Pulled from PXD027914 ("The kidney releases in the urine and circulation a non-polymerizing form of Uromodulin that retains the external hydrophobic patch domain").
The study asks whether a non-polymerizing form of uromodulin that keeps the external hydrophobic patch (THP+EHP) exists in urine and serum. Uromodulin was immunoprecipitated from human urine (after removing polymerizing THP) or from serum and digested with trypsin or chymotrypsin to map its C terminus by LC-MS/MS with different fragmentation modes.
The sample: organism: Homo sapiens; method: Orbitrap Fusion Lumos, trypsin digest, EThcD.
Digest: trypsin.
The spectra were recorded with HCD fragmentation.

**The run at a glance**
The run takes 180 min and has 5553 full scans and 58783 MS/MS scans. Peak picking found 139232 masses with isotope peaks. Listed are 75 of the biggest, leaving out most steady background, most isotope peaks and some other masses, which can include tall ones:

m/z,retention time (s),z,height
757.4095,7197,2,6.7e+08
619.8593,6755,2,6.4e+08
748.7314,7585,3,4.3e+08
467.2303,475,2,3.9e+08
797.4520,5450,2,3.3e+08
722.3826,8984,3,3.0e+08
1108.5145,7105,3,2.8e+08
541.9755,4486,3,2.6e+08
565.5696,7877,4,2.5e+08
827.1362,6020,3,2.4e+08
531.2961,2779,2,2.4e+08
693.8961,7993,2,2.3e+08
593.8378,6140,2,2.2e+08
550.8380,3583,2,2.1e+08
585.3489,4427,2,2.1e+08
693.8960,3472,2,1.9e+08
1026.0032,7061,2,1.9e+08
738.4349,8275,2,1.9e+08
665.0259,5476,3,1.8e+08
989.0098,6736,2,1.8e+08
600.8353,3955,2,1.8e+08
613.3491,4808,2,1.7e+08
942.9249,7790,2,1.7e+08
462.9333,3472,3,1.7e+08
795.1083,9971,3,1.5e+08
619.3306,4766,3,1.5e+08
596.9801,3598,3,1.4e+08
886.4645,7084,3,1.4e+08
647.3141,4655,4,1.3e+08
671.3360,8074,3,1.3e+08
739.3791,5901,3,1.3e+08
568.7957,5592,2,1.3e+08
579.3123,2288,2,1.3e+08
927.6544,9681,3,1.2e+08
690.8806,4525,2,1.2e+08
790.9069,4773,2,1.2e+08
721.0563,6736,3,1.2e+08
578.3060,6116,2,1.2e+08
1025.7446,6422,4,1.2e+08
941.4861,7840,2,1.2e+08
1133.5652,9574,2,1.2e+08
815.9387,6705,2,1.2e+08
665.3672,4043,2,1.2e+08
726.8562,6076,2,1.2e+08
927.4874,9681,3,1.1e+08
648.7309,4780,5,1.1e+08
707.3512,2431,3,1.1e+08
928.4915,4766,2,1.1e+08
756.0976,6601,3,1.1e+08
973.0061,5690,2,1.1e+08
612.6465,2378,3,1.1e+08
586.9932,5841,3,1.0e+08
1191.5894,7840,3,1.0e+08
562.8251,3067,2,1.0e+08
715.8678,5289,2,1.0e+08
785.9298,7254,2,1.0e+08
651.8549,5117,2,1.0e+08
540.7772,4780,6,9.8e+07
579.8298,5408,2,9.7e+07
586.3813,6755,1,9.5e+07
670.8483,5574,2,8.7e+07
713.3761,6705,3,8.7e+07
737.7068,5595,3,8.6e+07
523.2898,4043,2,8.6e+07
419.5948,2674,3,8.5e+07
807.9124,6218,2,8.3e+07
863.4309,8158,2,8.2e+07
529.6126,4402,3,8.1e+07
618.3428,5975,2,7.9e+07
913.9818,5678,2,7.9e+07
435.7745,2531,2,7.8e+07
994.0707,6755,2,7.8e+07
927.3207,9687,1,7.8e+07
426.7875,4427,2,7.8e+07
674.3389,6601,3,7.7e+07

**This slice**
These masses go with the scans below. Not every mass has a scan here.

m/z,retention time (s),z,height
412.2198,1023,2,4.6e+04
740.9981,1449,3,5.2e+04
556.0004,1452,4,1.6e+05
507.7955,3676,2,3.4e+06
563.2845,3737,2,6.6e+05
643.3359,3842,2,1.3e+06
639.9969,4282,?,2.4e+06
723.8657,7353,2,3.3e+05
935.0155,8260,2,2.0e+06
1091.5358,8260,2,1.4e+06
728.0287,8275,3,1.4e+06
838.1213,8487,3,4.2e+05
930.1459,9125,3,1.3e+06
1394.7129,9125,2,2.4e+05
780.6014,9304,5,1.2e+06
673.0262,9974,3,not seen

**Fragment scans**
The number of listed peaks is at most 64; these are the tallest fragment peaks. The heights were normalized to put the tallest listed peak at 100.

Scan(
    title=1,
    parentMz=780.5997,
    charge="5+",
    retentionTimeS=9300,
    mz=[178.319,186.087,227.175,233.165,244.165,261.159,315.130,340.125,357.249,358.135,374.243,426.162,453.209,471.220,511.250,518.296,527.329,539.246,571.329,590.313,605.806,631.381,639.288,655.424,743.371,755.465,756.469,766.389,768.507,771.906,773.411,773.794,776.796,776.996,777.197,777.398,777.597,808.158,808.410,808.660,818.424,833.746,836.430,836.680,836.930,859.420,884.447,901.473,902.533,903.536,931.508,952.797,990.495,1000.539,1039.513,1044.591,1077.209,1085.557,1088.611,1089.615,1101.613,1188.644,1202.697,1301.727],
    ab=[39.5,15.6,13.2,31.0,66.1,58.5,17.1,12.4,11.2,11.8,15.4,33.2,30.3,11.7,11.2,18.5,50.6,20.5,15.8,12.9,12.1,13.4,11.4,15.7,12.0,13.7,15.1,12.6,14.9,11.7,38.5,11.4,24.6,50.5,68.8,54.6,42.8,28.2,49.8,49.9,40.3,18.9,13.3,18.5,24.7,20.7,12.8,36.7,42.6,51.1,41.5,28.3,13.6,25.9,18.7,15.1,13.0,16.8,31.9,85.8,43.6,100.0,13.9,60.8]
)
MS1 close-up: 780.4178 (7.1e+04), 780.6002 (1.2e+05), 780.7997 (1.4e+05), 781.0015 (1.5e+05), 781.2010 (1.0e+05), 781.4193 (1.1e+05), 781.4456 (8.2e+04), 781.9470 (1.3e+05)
Peptide: QEGQIILFIDELHTMVGAGKGEGSMDAGNMLKPALAR as its M+1 isotope
Certainty: 75%
Alternatives: QEGQIILFIDELHTMVGAGKGEGAM(ox)DAGNMLKPALAR as its M+1 isotope, probability 15%
Annotated peaks (top candidate): 186.087 internal-GAG, 315.130 b3, 358.135 internal-DAGN, 374.243 internal-ILF, 426.162 b4-NH3, 527.329 y5, 539.246 b5-NH3, 571.329 y11++, 655.424 y6, 766.389 y15++, 768.507 y7, 776.796 p-H2O^5, 776.996 p-NH3^5, 777.197 p-NH3^5 iso1, 777.398 p-NH3^5 iso2, 777.597 p-NH3^5 iso3, 833.746 y25+++, 859.420 y17++, 952.797 y28+++, 990.495 y29+++, 1039.513 y30+++, 1077.209 y31+++

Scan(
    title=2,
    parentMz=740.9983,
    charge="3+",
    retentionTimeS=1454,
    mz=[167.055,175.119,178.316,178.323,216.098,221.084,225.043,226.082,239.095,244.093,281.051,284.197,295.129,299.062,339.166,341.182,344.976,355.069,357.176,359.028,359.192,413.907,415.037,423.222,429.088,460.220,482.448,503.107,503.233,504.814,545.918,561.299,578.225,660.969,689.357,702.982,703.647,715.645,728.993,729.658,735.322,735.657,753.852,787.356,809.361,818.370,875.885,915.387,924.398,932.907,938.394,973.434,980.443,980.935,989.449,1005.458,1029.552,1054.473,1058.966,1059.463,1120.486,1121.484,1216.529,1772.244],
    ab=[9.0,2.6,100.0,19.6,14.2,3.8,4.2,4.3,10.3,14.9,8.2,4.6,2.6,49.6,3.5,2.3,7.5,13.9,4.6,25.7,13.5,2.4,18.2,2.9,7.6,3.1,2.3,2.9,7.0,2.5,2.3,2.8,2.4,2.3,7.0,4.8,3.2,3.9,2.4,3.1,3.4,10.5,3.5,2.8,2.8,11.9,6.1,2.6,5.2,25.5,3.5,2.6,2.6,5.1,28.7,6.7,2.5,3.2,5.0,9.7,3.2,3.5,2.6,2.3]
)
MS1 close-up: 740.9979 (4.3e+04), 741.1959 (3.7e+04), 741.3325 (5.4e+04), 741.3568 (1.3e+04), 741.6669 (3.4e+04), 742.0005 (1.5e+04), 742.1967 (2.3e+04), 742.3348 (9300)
Peptide: NELNDERVMDSNDQEKER
Certainty: 99%
Annotated peaks: 175.119 y1, 216.098 a2, 226.082 b2-H2O, 244.093 b2, 339.166 b3-H2O, 357.176 b3, 503.233 y8++, 561.299 y4, 689.357 y5, 702.982 y17+++, 735.322 p-NH3+++, 753.852 y12++, 787.356 y6-NH3, 809.361 y13-H2O++, 818.370 y13++, 875.885 y14++, 924.398 y15-NH3++, 932.907 y15++, 980.443 y16-H2O++, 980.935 y16-NH3++, 989.449 y16++, 1005.458 y8, 1120.486 y9, 1121.484 y9 iso1, 1216.529 b10

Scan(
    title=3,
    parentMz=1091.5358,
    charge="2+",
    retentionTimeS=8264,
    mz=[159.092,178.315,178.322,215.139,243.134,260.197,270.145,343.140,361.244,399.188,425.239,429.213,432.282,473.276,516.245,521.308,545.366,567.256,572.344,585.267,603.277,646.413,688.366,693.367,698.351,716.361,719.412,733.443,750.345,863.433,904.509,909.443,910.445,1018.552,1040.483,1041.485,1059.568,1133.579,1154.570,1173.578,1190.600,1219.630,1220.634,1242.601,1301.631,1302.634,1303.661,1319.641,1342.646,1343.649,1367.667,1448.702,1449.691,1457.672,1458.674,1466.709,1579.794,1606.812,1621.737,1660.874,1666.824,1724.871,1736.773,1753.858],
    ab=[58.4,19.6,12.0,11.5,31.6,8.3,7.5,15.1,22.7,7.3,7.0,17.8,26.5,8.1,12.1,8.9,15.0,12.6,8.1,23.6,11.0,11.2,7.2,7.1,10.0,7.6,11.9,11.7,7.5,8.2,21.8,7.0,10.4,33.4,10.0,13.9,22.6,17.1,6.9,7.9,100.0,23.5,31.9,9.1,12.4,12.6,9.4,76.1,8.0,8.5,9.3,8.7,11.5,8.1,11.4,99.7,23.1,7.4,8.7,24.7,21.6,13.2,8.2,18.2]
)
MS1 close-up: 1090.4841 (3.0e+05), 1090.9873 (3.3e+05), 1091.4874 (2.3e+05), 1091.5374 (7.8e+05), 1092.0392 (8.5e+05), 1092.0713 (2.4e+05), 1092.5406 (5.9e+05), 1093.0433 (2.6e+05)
Peptide: IEWSSLFEGDNGNSTLATIK
Certainty: 99%
Annotated peaks: 159.092 immonium W, 215.139 a2, 243.134 b2, 260.197 y2, 361.244 y3, 429.213 b3, 432.282 y4, 516.245 b4, 545.366 y5, 585.267 b5-H2O, 603.277 b5, 646.413 y6, 688.366 a6, 698.351 b6-H2O, 716.361 b6, 733.443 y7, 863.433 b7, 904.509 y9, 1018.552 y10, 1133.579 y11, 1173.578 y12-NH3, 1190.600 y12, 1301.631 y13-H2O, 1302.634 y13-H2O iso1, 1319.641 y13, 1448.702 y14-H2O, 1449.691 y14-NH3, 1466.709 y14, 1579.794 y15, 1666.824 y16, 1753.858 y17

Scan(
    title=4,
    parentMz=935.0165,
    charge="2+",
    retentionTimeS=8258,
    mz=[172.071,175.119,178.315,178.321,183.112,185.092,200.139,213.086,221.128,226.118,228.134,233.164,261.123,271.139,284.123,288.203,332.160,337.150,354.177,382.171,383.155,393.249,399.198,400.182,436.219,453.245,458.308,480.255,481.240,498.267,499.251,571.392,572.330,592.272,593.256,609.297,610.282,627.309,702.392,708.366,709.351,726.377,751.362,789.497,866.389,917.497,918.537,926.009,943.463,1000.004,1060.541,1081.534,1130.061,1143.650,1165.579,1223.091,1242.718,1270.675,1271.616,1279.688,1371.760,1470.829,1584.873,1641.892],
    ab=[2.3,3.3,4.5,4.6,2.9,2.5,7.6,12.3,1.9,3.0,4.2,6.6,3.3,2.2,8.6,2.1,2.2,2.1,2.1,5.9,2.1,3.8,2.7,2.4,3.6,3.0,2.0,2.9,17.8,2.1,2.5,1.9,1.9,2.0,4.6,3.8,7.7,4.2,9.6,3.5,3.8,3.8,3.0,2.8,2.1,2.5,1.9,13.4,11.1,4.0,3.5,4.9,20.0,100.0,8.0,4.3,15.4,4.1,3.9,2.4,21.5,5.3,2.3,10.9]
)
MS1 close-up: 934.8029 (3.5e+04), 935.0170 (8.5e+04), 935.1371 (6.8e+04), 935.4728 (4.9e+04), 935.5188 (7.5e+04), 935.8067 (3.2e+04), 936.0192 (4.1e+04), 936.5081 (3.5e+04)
Peptide: QVGNVEVPQEAFLAVLR
Certainty: 99%
Annotated peaks: 172.071 internal-GN, 175.119 y1, 200.139 a2, 226.118 internal-PQ, 228.134 b2, 271.139 internal-VGN, 288.203 y2, 382.171 b4-NH3, 399.198 b4, 400.182 internal-GNVE, 458.308 y4, 480.255 b5-H2O, 481.240 b5-NH3, 498.267 b5, 571.392 y5, 572.330 y10++, 609.297 b6-H2O, 610.282 b6-NH3, 627.309 b6, 708.366 b7-H2O, 709.351 b7-NH3, 726.377 b7, 789.497 y7, 918.537 y8, 926.009 p-H2O++, 1143.650 y10, 1242.718 y11, 1371.760 y12, 1470.829 y13, 1584.873 y14, 1641.892 y15

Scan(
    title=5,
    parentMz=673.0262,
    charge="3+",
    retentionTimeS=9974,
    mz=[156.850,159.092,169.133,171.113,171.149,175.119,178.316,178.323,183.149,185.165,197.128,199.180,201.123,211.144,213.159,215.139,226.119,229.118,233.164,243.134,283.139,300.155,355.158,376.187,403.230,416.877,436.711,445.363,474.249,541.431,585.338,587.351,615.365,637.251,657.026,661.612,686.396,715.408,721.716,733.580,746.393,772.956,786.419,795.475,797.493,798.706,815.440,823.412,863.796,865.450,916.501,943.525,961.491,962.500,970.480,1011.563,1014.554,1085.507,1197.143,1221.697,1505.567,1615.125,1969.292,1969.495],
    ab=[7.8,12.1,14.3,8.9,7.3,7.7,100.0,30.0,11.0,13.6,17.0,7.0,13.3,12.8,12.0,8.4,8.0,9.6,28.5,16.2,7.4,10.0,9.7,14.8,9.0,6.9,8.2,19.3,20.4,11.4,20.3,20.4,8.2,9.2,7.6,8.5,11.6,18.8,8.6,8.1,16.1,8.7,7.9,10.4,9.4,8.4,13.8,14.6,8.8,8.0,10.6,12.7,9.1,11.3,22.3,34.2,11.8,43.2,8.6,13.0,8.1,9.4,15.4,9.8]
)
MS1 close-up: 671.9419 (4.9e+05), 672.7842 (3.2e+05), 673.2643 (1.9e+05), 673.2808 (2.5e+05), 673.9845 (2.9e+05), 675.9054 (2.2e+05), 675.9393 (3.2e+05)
Peptide: unknown

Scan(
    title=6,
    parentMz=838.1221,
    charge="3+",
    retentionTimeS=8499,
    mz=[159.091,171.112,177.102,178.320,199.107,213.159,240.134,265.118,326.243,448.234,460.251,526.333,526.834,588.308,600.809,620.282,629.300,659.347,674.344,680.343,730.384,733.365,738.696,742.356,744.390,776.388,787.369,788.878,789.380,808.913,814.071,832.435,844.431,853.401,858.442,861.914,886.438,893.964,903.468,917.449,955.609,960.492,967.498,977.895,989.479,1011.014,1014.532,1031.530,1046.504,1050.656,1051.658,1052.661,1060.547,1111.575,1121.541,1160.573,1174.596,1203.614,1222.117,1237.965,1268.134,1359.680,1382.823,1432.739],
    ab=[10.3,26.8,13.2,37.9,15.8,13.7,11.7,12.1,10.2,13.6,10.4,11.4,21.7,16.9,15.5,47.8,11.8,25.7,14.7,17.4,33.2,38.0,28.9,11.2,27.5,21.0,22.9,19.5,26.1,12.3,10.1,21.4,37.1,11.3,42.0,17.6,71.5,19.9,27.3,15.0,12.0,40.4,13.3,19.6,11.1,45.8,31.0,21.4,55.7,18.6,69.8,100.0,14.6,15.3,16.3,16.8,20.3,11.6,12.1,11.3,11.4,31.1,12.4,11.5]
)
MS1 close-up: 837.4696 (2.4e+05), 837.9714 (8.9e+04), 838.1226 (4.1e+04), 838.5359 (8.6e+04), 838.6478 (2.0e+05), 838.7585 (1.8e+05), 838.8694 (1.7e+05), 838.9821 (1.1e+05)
Peptide: LVLLGDKDQLASVEAGAVLGDLC(cam)R
Certainty: 90%
Annotated peaks: 213.159 b2, 326.243 b3, 448.234 y3, 620.282 y5, 733.365 y6, 832.435 y7, 886.438 y8-NH3, 903.468 y8, 960.492 y9, 1031.530 y10, 1160.573 y11

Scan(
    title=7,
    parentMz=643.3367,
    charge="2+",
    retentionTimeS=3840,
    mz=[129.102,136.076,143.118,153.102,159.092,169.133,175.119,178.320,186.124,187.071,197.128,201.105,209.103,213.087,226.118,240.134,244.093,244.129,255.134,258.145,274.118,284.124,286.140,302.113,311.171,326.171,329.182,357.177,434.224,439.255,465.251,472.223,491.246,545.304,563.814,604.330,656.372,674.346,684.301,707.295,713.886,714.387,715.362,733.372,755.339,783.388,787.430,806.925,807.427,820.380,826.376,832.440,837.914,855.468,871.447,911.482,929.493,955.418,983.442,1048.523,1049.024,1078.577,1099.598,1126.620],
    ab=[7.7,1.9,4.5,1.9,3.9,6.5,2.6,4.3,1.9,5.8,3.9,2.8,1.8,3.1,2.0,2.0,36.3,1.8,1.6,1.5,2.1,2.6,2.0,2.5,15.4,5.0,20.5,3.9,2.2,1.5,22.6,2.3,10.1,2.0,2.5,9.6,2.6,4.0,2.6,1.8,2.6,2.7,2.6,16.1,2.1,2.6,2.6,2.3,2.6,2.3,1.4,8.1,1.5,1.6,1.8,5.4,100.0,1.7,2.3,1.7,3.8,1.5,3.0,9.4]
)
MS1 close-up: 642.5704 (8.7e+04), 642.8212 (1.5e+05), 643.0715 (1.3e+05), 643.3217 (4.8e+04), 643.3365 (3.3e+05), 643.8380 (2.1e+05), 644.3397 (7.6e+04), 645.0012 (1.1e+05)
Peptide: ADGLPVEIGGTEK
Certainty: 99%
Annotated peaks: 129.102 y1-H2O, 169.133 internal-PV-CO, 187.071 b2, 197.128 internal-PV, 244.093 b3, 258.145 y2-H2O, 286.140 internal-DGL, 326.171 internal-PVE, 329.182 a4, 357.177 b4, 434.224 y4, 439.255 internal-LPVE, 465.251 y9++, 491.246 y5, 604.330 y6, 715.362 y7-H2O, 733.372 y7, 832.440 y8, 911.482 y9-H2O, 929.493 y9, 1099.598 y11
Looks chimeric with: KDPMPDAAEWDGKPNKIEQLER/4 at m/z 642.57, with 175.119 y1, 244.129 b2, 472.223 b4, 545.304 y4, 674.346 y5, 684.301 b6, 755.339 b7, 787.430 y6, 826.376 b8, 955.418 b9, 1126.620 y9

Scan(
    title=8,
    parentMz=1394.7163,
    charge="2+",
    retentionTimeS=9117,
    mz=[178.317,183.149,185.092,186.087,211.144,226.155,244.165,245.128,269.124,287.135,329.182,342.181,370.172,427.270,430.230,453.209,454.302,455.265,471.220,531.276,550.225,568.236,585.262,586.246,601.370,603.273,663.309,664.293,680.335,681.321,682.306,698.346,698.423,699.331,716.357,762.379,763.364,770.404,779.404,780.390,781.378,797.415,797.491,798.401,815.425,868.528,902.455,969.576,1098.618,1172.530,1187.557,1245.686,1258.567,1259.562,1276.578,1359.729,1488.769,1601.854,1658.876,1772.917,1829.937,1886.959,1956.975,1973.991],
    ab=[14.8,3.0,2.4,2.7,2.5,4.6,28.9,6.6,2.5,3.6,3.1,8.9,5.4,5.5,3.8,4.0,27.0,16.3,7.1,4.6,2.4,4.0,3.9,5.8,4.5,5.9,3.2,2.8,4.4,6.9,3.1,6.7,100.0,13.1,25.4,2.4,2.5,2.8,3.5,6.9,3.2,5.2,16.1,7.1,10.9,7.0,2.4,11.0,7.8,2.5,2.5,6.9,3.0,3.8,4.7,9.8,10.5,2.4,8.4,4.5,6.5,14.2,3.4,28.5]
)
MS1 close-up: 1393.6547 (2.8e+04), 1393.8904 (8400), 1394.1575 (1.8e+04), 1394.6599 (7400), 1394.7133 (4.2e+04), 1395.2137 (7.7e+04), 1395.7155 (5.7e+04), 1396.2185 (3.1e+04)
Peptide: NATTTNLVSGGNGLENFETAVPFPIPK
Certainty: 99%
Annotated peaks: 183.149 internal-PI-CO, 186.087 b2, 211.144 internal-PI, 226.155 y2-H2O, 244.165 y2, 245.128 internal-PF, 269.124 b3-H2O, 287.135 b3, 329.182 internal-TNL, 342.181 internal-PFP, 370.172 b4-H2O, 430.230 internal-TTNL, 454.302 y4, 455.265 internal-PFPI, 471.220 b5-H2O, 585.262 b6-H2O, 586.246 b6-NH3, 601.370 y5, 603.273 b6, 698.346 b7-H2O, 698.423 y6, 699.331 b7-NH3, 716.357 b7, 797.415 b8-H2O, 797.491 y7, 798.401 b8-NH3, 815.425 b8, 868.528 y8, 902.455 b9, 969.576 y9, 1098.618 y10, 1187.557 b13, 1245.686 y11, 1359.729 y12, 1488.769 y13, 1601.854 y14, 1658.876 y15, 1772.917 y16, 1829.937 y17, 1886.959 y18, 1956.975 y19-NH3, 1973.991 y19

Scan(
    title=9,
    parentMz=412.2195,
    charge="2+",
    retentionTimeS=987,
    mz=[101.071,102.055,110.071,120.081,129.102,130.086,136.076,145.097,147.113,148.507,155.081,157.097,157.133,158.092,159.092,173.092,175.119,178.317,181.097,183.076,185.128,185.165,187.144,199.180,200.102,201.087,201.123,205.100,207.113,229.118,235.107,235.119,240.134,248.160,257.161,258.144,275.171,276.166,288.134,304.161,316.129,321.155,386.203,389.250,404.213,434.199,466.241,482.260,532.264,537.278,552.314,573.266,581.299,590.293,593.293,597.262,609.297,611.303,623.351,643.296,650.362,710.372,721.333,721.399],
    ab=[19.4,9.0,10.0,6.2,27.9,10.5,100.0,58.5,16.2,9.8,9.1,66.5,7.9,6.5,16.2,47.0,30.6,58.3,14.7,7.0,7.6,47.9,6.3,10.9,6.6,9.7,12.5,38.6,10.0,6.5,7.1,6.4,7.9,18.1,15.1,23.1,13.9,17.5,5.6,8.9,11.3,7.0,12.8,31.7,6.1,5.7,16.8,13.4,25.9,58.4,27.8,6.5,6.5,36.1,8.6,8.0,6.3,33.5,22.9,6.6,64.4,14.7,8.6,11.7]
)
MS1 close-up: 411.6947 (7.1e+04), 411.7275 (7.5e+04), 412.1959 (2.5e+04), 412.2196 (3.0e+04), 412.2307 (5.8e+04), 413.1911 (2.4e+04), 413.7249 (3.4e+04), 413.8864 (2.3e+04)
Peptide: EAAYLTR
Certainty: 70%
Alternatives: EAAYITR, probability 10%
Annotated peaks (top candidate): 102.055 a1, 136.076 immonium Y, 158.092 y1-NH3, 173.092 a2, 175.119 y1, 183.076 b2-H2O, 201.087 b2, 276.166 y2, 389.250 y3, 552.314 y4, 623.351 y5
Looks chimeric with: TALAQYR/2 at m/z 411.73, with 466.241 y3, 537.278 y4, 650.362 y5, 721.399 y6

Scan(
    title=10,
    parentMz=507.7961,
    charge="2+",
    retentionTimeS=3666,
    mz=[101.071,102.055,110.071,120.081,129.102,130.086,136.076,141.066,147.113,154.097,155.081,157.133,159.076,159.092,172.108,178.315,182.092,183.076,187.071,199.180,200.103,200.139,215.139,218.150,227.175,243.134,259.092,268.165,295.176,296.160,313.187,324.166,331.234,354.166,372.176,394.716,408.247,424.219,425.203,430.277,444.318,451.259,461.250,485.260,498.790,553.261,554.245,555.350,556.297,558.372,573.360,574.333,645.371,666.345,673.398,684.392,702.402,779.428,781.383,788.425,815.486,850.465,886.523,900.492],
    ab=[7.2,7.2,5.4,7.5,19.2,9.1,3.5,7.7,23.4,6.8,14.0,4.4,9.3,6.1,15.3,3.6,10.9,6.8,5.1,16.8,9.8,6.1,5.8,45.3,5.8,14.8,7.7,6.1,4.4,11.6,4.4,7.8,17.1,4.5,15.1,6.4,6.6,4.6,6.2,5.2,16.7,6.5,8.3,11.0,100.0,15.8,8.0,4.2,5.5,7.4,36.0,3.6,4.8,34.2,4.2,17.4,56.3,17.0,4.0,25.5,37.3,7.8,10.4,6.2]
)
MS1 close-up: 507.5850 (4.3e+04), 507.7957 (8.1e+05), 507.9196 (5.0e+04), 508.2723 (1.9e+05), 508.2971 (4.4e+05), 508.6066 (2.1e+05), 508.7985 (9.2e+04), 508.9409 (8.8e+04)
Peptide: QALEELIAK
Certainty: 99%
Annotated peaks: 101.071 a1, 102.055 immonium E, 129.102 y1-H2O, 130.086 y1-NH3, 147.113 y1, 172.108 a2, 182.092 b2-H2O, 183.076 b2-NH3, 199.180 internal-LI-CO, 200.103 b2, 200.139 y2-H2O, 215.139 internal-LE-CO, 218.150 y2, 227.175 internal-LI, 243.134 internal-LE, 259.092 internal-EE, 295.176 b3-H2O, 296.160 b3-NH3, 313.187 b3, 331.234 y3, 354.166 internal-LEE-H2O, 372.176 internal-LEE, 408.247 y7++, 424.219 b4-H2O, 425.203 b4-NH3, 444.318 y4, 485.260 internal-LEEL, 498.790 p-H2O++, 553.261 b5-H2O, 554.245 b5-NH3, 555.350 y5-H2O, 573.360 y5, 666.345 b6-H2O, 684.392 y6-H2O, 702.402 y6, 779.428 b7-H2O, 815.486 y7, 850.465 b8-H2O, 886.523 y8
Looks chimeric with: GESVHITGPAIWQK/3 at m/z 508.27, with 187.071 b2, 461.250 y3, 574.333 y4, 645.371 y5, 781.383 b8, 900.492 y8

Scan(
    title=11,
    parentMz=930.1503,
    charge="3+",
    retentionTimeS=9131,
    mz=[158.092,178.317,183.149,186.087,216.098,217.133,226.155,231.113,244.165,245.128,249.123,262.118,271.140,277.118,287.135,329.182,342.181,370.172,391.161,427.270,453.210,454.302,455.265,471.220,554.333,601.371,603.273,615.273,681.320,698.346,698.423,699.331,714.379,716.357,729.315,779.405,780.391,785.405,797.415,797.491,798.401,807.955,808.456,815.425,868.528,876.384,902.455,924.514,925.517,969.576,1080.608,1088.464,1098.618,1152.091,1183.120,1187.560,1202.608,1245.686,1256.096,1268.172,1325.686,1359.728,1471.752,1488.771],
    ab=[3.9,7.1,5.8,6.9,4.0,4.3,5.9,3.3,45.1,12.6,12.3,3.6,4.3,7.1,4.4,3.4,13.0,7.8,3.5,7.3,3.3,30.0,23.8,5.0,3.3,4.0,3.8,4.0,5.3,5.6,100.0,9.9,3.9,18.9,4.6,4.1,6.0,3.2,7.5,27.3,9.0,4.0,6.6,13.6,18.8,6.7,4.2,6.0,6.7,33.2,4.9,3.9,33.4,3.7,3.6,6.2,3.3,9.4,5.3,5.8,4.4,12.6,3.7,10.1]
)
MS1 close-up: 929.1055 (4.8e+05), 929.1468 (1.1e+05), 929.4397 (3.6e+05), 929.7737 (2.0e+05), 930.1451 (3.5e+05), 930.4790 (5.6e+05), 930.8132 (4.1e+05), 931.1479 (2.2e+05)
Same neutral mass as scan 8, at another charge and at about the same time. The peaks in common include scan 8's y6, y7, y8, y9, y10, y11, y12 and y13.
Peptide: NATTTNLVSGGNGLENFETAVPFPIPK
Certainty: 90%
Annotated peaks: 158.092 a2, 186.087 b2, 216.098 internal-TN, 217.133 internal-PF-CO, 226.155 y2-H2O, 244.165 y2, 245.128 internal-PF, 249.123 internal-FE-CO, 262.118 internal-NF, 277.118 internal-FE, 287.135 b3, 329.182 internal-TNL, 342.181 internal-PFP, 370.172 b4-H2O, 391.161 internal-ENF, 454.302 y4, 455.265 internal-PFPI, 471.220 b5-H2O, 601.371 y5, 603.273 b6, 698.346 b7-H2O, 698.423 y6, 699.331 b7-NH3, 716.357 b7, 797.415 b8-H2O, 797.491 y7, 798.401 b8-NH3, 815.425 b8, 868.528 y8, 902.455 b9, 969.576 y9, 1080.608 y10-H2O, 1098.618 y10, 1187.560 b13, 1245.686 y11, 1359.728 y12, 1471.752 y13-NH3, 1488.771 y13

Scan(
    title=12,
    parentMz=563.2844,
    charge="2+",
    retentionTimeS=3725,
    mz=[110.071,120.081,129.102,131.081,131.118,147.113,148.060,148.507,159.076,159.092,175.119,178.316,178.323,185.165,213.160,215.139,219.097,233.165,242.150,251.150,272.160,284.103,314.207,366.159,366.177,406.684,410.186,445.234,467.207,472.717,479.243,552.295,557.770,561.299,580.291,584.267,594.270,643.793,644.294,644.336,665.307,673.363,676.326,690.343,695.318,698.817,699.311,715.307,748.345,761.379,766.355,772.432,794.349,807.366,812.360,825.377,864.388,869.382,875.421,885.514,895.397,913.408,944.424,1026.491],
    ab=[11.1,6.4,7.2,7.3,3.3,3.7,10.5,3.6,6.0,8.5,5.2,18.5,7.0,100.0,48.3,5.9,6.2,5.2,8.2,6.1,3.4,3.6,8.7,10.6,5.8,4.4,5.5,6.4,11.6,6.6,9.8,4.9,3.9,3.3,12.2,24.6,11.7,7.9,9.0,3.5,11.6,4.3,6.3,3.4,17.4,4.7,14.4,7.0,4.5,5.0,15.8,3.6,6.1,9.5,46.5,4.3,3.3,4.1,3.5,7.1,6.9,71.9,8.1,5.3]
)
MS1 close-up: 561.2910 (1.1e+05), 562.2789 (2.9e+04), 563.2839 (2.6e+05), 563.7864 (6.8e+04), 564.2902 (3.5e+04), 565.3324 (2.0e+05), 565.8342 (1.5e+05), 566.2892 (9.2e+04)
Peptide: VITPMHLDAE
Certainty: 99%
Annotated peaks: 110.071 immonium H, 148.060 y1, 185.165 a2, 213.160 b2, 215.139 internal-IT, 219.097 y2, 251.150 internal-HL, 314.207 b3, 366.159 internal-PMH, 366.177 internal-HLD, 406.684 y7++, 445.234 b8-H2O++, 467.207 internal-TPMH, 479.243 internal-PMHL, 584.267 y5, 594.270 internal-PMHLD, 665.307 internal-PMHLDA, 715.307 y6, 794.349 y7-H2O, 812.360 y7, 895.397 y8-H2O, 913.408 y8, 1026.491 y9

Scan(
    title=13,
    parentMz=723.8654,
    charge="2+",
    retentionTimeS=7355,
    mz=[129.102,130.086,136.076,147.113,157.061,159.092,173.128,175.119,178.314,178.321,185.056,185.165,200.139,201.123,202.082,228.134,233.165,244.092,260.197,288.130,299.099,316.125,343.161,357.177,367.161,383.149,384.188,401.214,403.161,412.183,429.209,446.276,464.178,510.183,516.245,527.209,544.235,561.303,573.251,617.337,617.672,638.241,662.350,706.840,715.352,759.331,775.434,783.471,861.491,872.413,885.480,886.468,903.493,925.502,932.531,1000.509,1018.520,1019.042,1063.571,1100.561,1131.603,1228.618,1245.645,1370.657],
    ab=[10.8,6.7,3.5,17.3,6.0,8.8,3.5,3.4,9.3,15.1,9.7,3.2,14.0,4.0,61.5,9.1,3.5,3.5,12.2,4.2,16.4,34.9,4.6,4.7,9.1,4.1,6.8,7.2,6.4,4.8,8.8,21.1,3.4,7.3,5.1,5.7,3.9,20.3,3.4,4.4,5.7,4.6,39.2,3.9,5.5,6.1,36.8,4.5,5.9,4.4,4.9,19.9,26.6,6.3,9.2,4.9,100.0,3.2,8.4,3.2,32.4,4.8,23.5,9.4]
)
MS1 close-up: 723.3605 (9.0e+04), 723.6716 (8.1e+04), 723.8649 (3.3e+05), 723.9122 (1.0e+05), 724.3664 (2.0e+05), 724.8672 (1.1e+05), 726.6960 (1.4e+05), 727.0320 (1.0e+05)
Peptide: SNNLDQLTDWLK
Certainty: 99%
Annotated peaks: 129.102 y1-H2O, 130.086 y1-NH3, 147.113 y1, 159.092 immonium W, 185.056 b2-NH3, 200.139 internal-NL-CO, 202.082 b2, 228.134 internal-NL, 244.092 internal-DQ, 260.197 y2, 288.130 a3, 299.099 b3-NH3, 316.125 b3, 343.161 internal-NLD, 357.177 internal-LDQ, 401.214 a4, 403.161 internal-TDW, 412.183 b4-NH3, 429.209 b4, 446.276 y3, 516.245 a5, 527.209 b5-NH3, 544.235 b5, 561.303 y4, 662.350 y5, 715.352 p-NH3++, 775.434 y6, 885.480 y7-H2O, 886.468 y7-NH3, 903.493 y7, 1000.509 y8-H2O, 1018.520 y8, 1131.603 y9, 1228.618 y10-NH3, 1245.645 y10

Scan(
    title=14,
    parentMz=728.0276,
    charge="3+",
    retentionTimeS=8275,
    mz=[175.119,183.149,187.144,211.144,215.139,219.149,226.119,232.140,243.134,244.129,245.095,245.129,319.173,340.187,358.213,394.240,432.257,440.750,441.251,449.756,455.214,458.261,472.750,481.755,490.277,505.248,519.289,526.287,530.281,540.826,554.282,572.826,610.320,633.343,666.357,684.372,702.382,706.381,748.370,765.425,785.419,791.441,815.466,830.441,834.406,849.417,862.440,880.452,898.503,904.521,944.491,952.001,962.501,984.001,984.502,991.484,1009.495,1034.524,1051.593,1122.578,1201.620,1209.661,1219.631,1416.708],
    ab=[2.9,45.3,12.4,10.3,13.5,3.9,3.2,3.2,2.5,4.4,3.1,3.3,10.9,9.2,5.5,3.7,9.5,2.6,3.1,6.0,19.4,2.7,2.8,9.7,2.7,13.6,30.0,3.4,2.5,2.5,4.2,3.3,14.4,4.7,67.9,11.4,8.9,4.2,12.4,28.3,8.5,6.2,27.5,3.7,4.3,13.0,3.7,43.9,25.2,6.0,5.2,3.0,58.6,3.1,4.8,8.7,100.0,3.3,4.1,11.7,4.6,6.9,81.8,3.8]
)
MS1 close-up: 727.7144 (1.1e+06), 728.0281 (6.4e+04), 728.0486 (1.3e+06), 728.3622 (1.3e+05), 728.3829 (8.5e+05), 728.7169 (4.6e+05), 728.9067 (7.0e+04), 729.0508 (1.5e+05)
Peptide: IEWSSLFEGDNGNSTLATIK
Certainty: 60%
Annotated peaks: 215.139 a2, 243.134 b2, 904.521 y9

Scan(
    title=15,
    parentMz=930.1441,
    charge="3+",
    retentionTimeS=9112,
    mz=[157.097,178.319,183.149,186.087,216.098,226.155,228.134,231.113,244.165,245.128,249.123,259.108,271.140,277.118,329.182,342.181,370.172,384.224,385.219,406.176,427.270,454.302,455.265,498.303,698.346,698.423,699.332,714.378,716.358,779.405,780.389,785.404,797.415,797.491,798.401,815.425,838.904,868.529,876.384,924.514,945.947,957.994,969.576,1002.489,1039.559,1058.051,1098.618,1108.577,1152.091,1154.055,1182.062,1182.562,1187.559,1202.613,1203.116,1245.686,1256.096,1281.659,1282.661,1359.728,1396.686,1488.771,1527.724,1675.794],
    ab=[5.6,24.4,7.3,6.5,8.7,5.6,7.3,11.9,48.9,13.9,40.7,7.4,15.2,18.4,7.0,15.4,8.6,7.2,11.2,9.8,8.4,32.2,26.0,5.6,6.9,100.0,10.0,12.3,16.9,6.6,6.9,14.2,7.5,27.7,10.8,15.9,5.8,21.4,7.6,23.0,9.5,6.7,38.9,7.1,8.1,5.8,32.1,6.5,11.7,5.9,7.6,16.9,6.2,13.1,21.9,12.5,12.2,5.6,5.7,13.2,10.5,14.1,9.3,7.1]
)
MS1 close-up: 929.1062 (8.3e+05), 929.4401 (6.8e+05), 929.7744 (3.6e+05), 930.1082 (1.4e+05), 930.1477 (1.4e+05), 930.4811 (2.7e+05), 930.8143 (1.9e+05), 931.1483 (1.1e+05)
The same neutral mass as scan 8, at another charge and at about the same time. The peaks in common include scan 8's y6, y7, y8, y9, y10, y11, y12 and y13.
Peptide: NATTTNLVSGGNGLENFETAVPFPIPK
Certainty: 99%
Annotated peaks: 186.087 b2, 216.098 internal-TN, 226.155 y2-H2O, 228.134 internal-NL, 244.165 y2, 245.128 internal-PF, 329.182 internal-TNL, 342.181 internal-PFP, 370.172 b4-H2O, 454.302 y4, 455.265 internal-PFPI, 698.346 b7-H2O, 698.423 y6, 699.332 b7-NH3, 716.358 b7, 797.415 b8-H2O, 797.491 y7, 798.401 b8-NH3, 815.425 b8, 868.529 y8, 969.576 y9, 1098.618 y10, 1187.559 b13, 1245.686 y11, 1359.728 y12, 1488.771 y13
Looks chimeric with: EFFGSSQLSQFMDQNNPLSEITHK/3 at m/z 928.77, with 277.118 b2, 385.219 y3, 498.303 y4, 714.378 y6, 924.514 y8

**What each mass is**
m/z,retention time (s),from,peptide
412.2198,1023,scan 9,EAAYLTR (uncertain)
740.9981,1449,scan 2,NELNDERVMDSNDQEKER
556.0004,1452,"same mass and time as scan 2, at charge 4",NELNDERVMDSNDQEKER
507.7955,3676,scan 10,QALEELIAK
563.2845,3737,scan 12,VITPMHLDAE
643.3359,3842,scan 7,ADGLPVEIGGTEK
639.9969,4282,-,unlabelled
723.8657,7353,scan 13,SNNLDQLTDWLK
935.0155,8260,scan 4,QVGNVEVPQEAFLAVLR
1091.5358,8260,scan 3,IEWSSLFEGDNGNSTLATIK
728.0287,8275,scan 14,IEWSSLFEGDNGNSTLATIK (uncertain)
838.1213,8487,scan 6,LVLLGDKDQLASVEAGAVLGDLC(cam)R
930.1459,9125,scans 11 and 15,NATTTNLVSGGNGLENFETAVPFPIPK
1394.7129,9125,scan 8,NATTTNLVSGGNGLENFETAVPFPIPK
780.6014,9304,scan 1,QEGQIILFIDELHTMVGAGKGEGSMDAGNMLKPALAR as its M+1 isotope (uncertain)
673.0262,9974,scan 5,unlabelled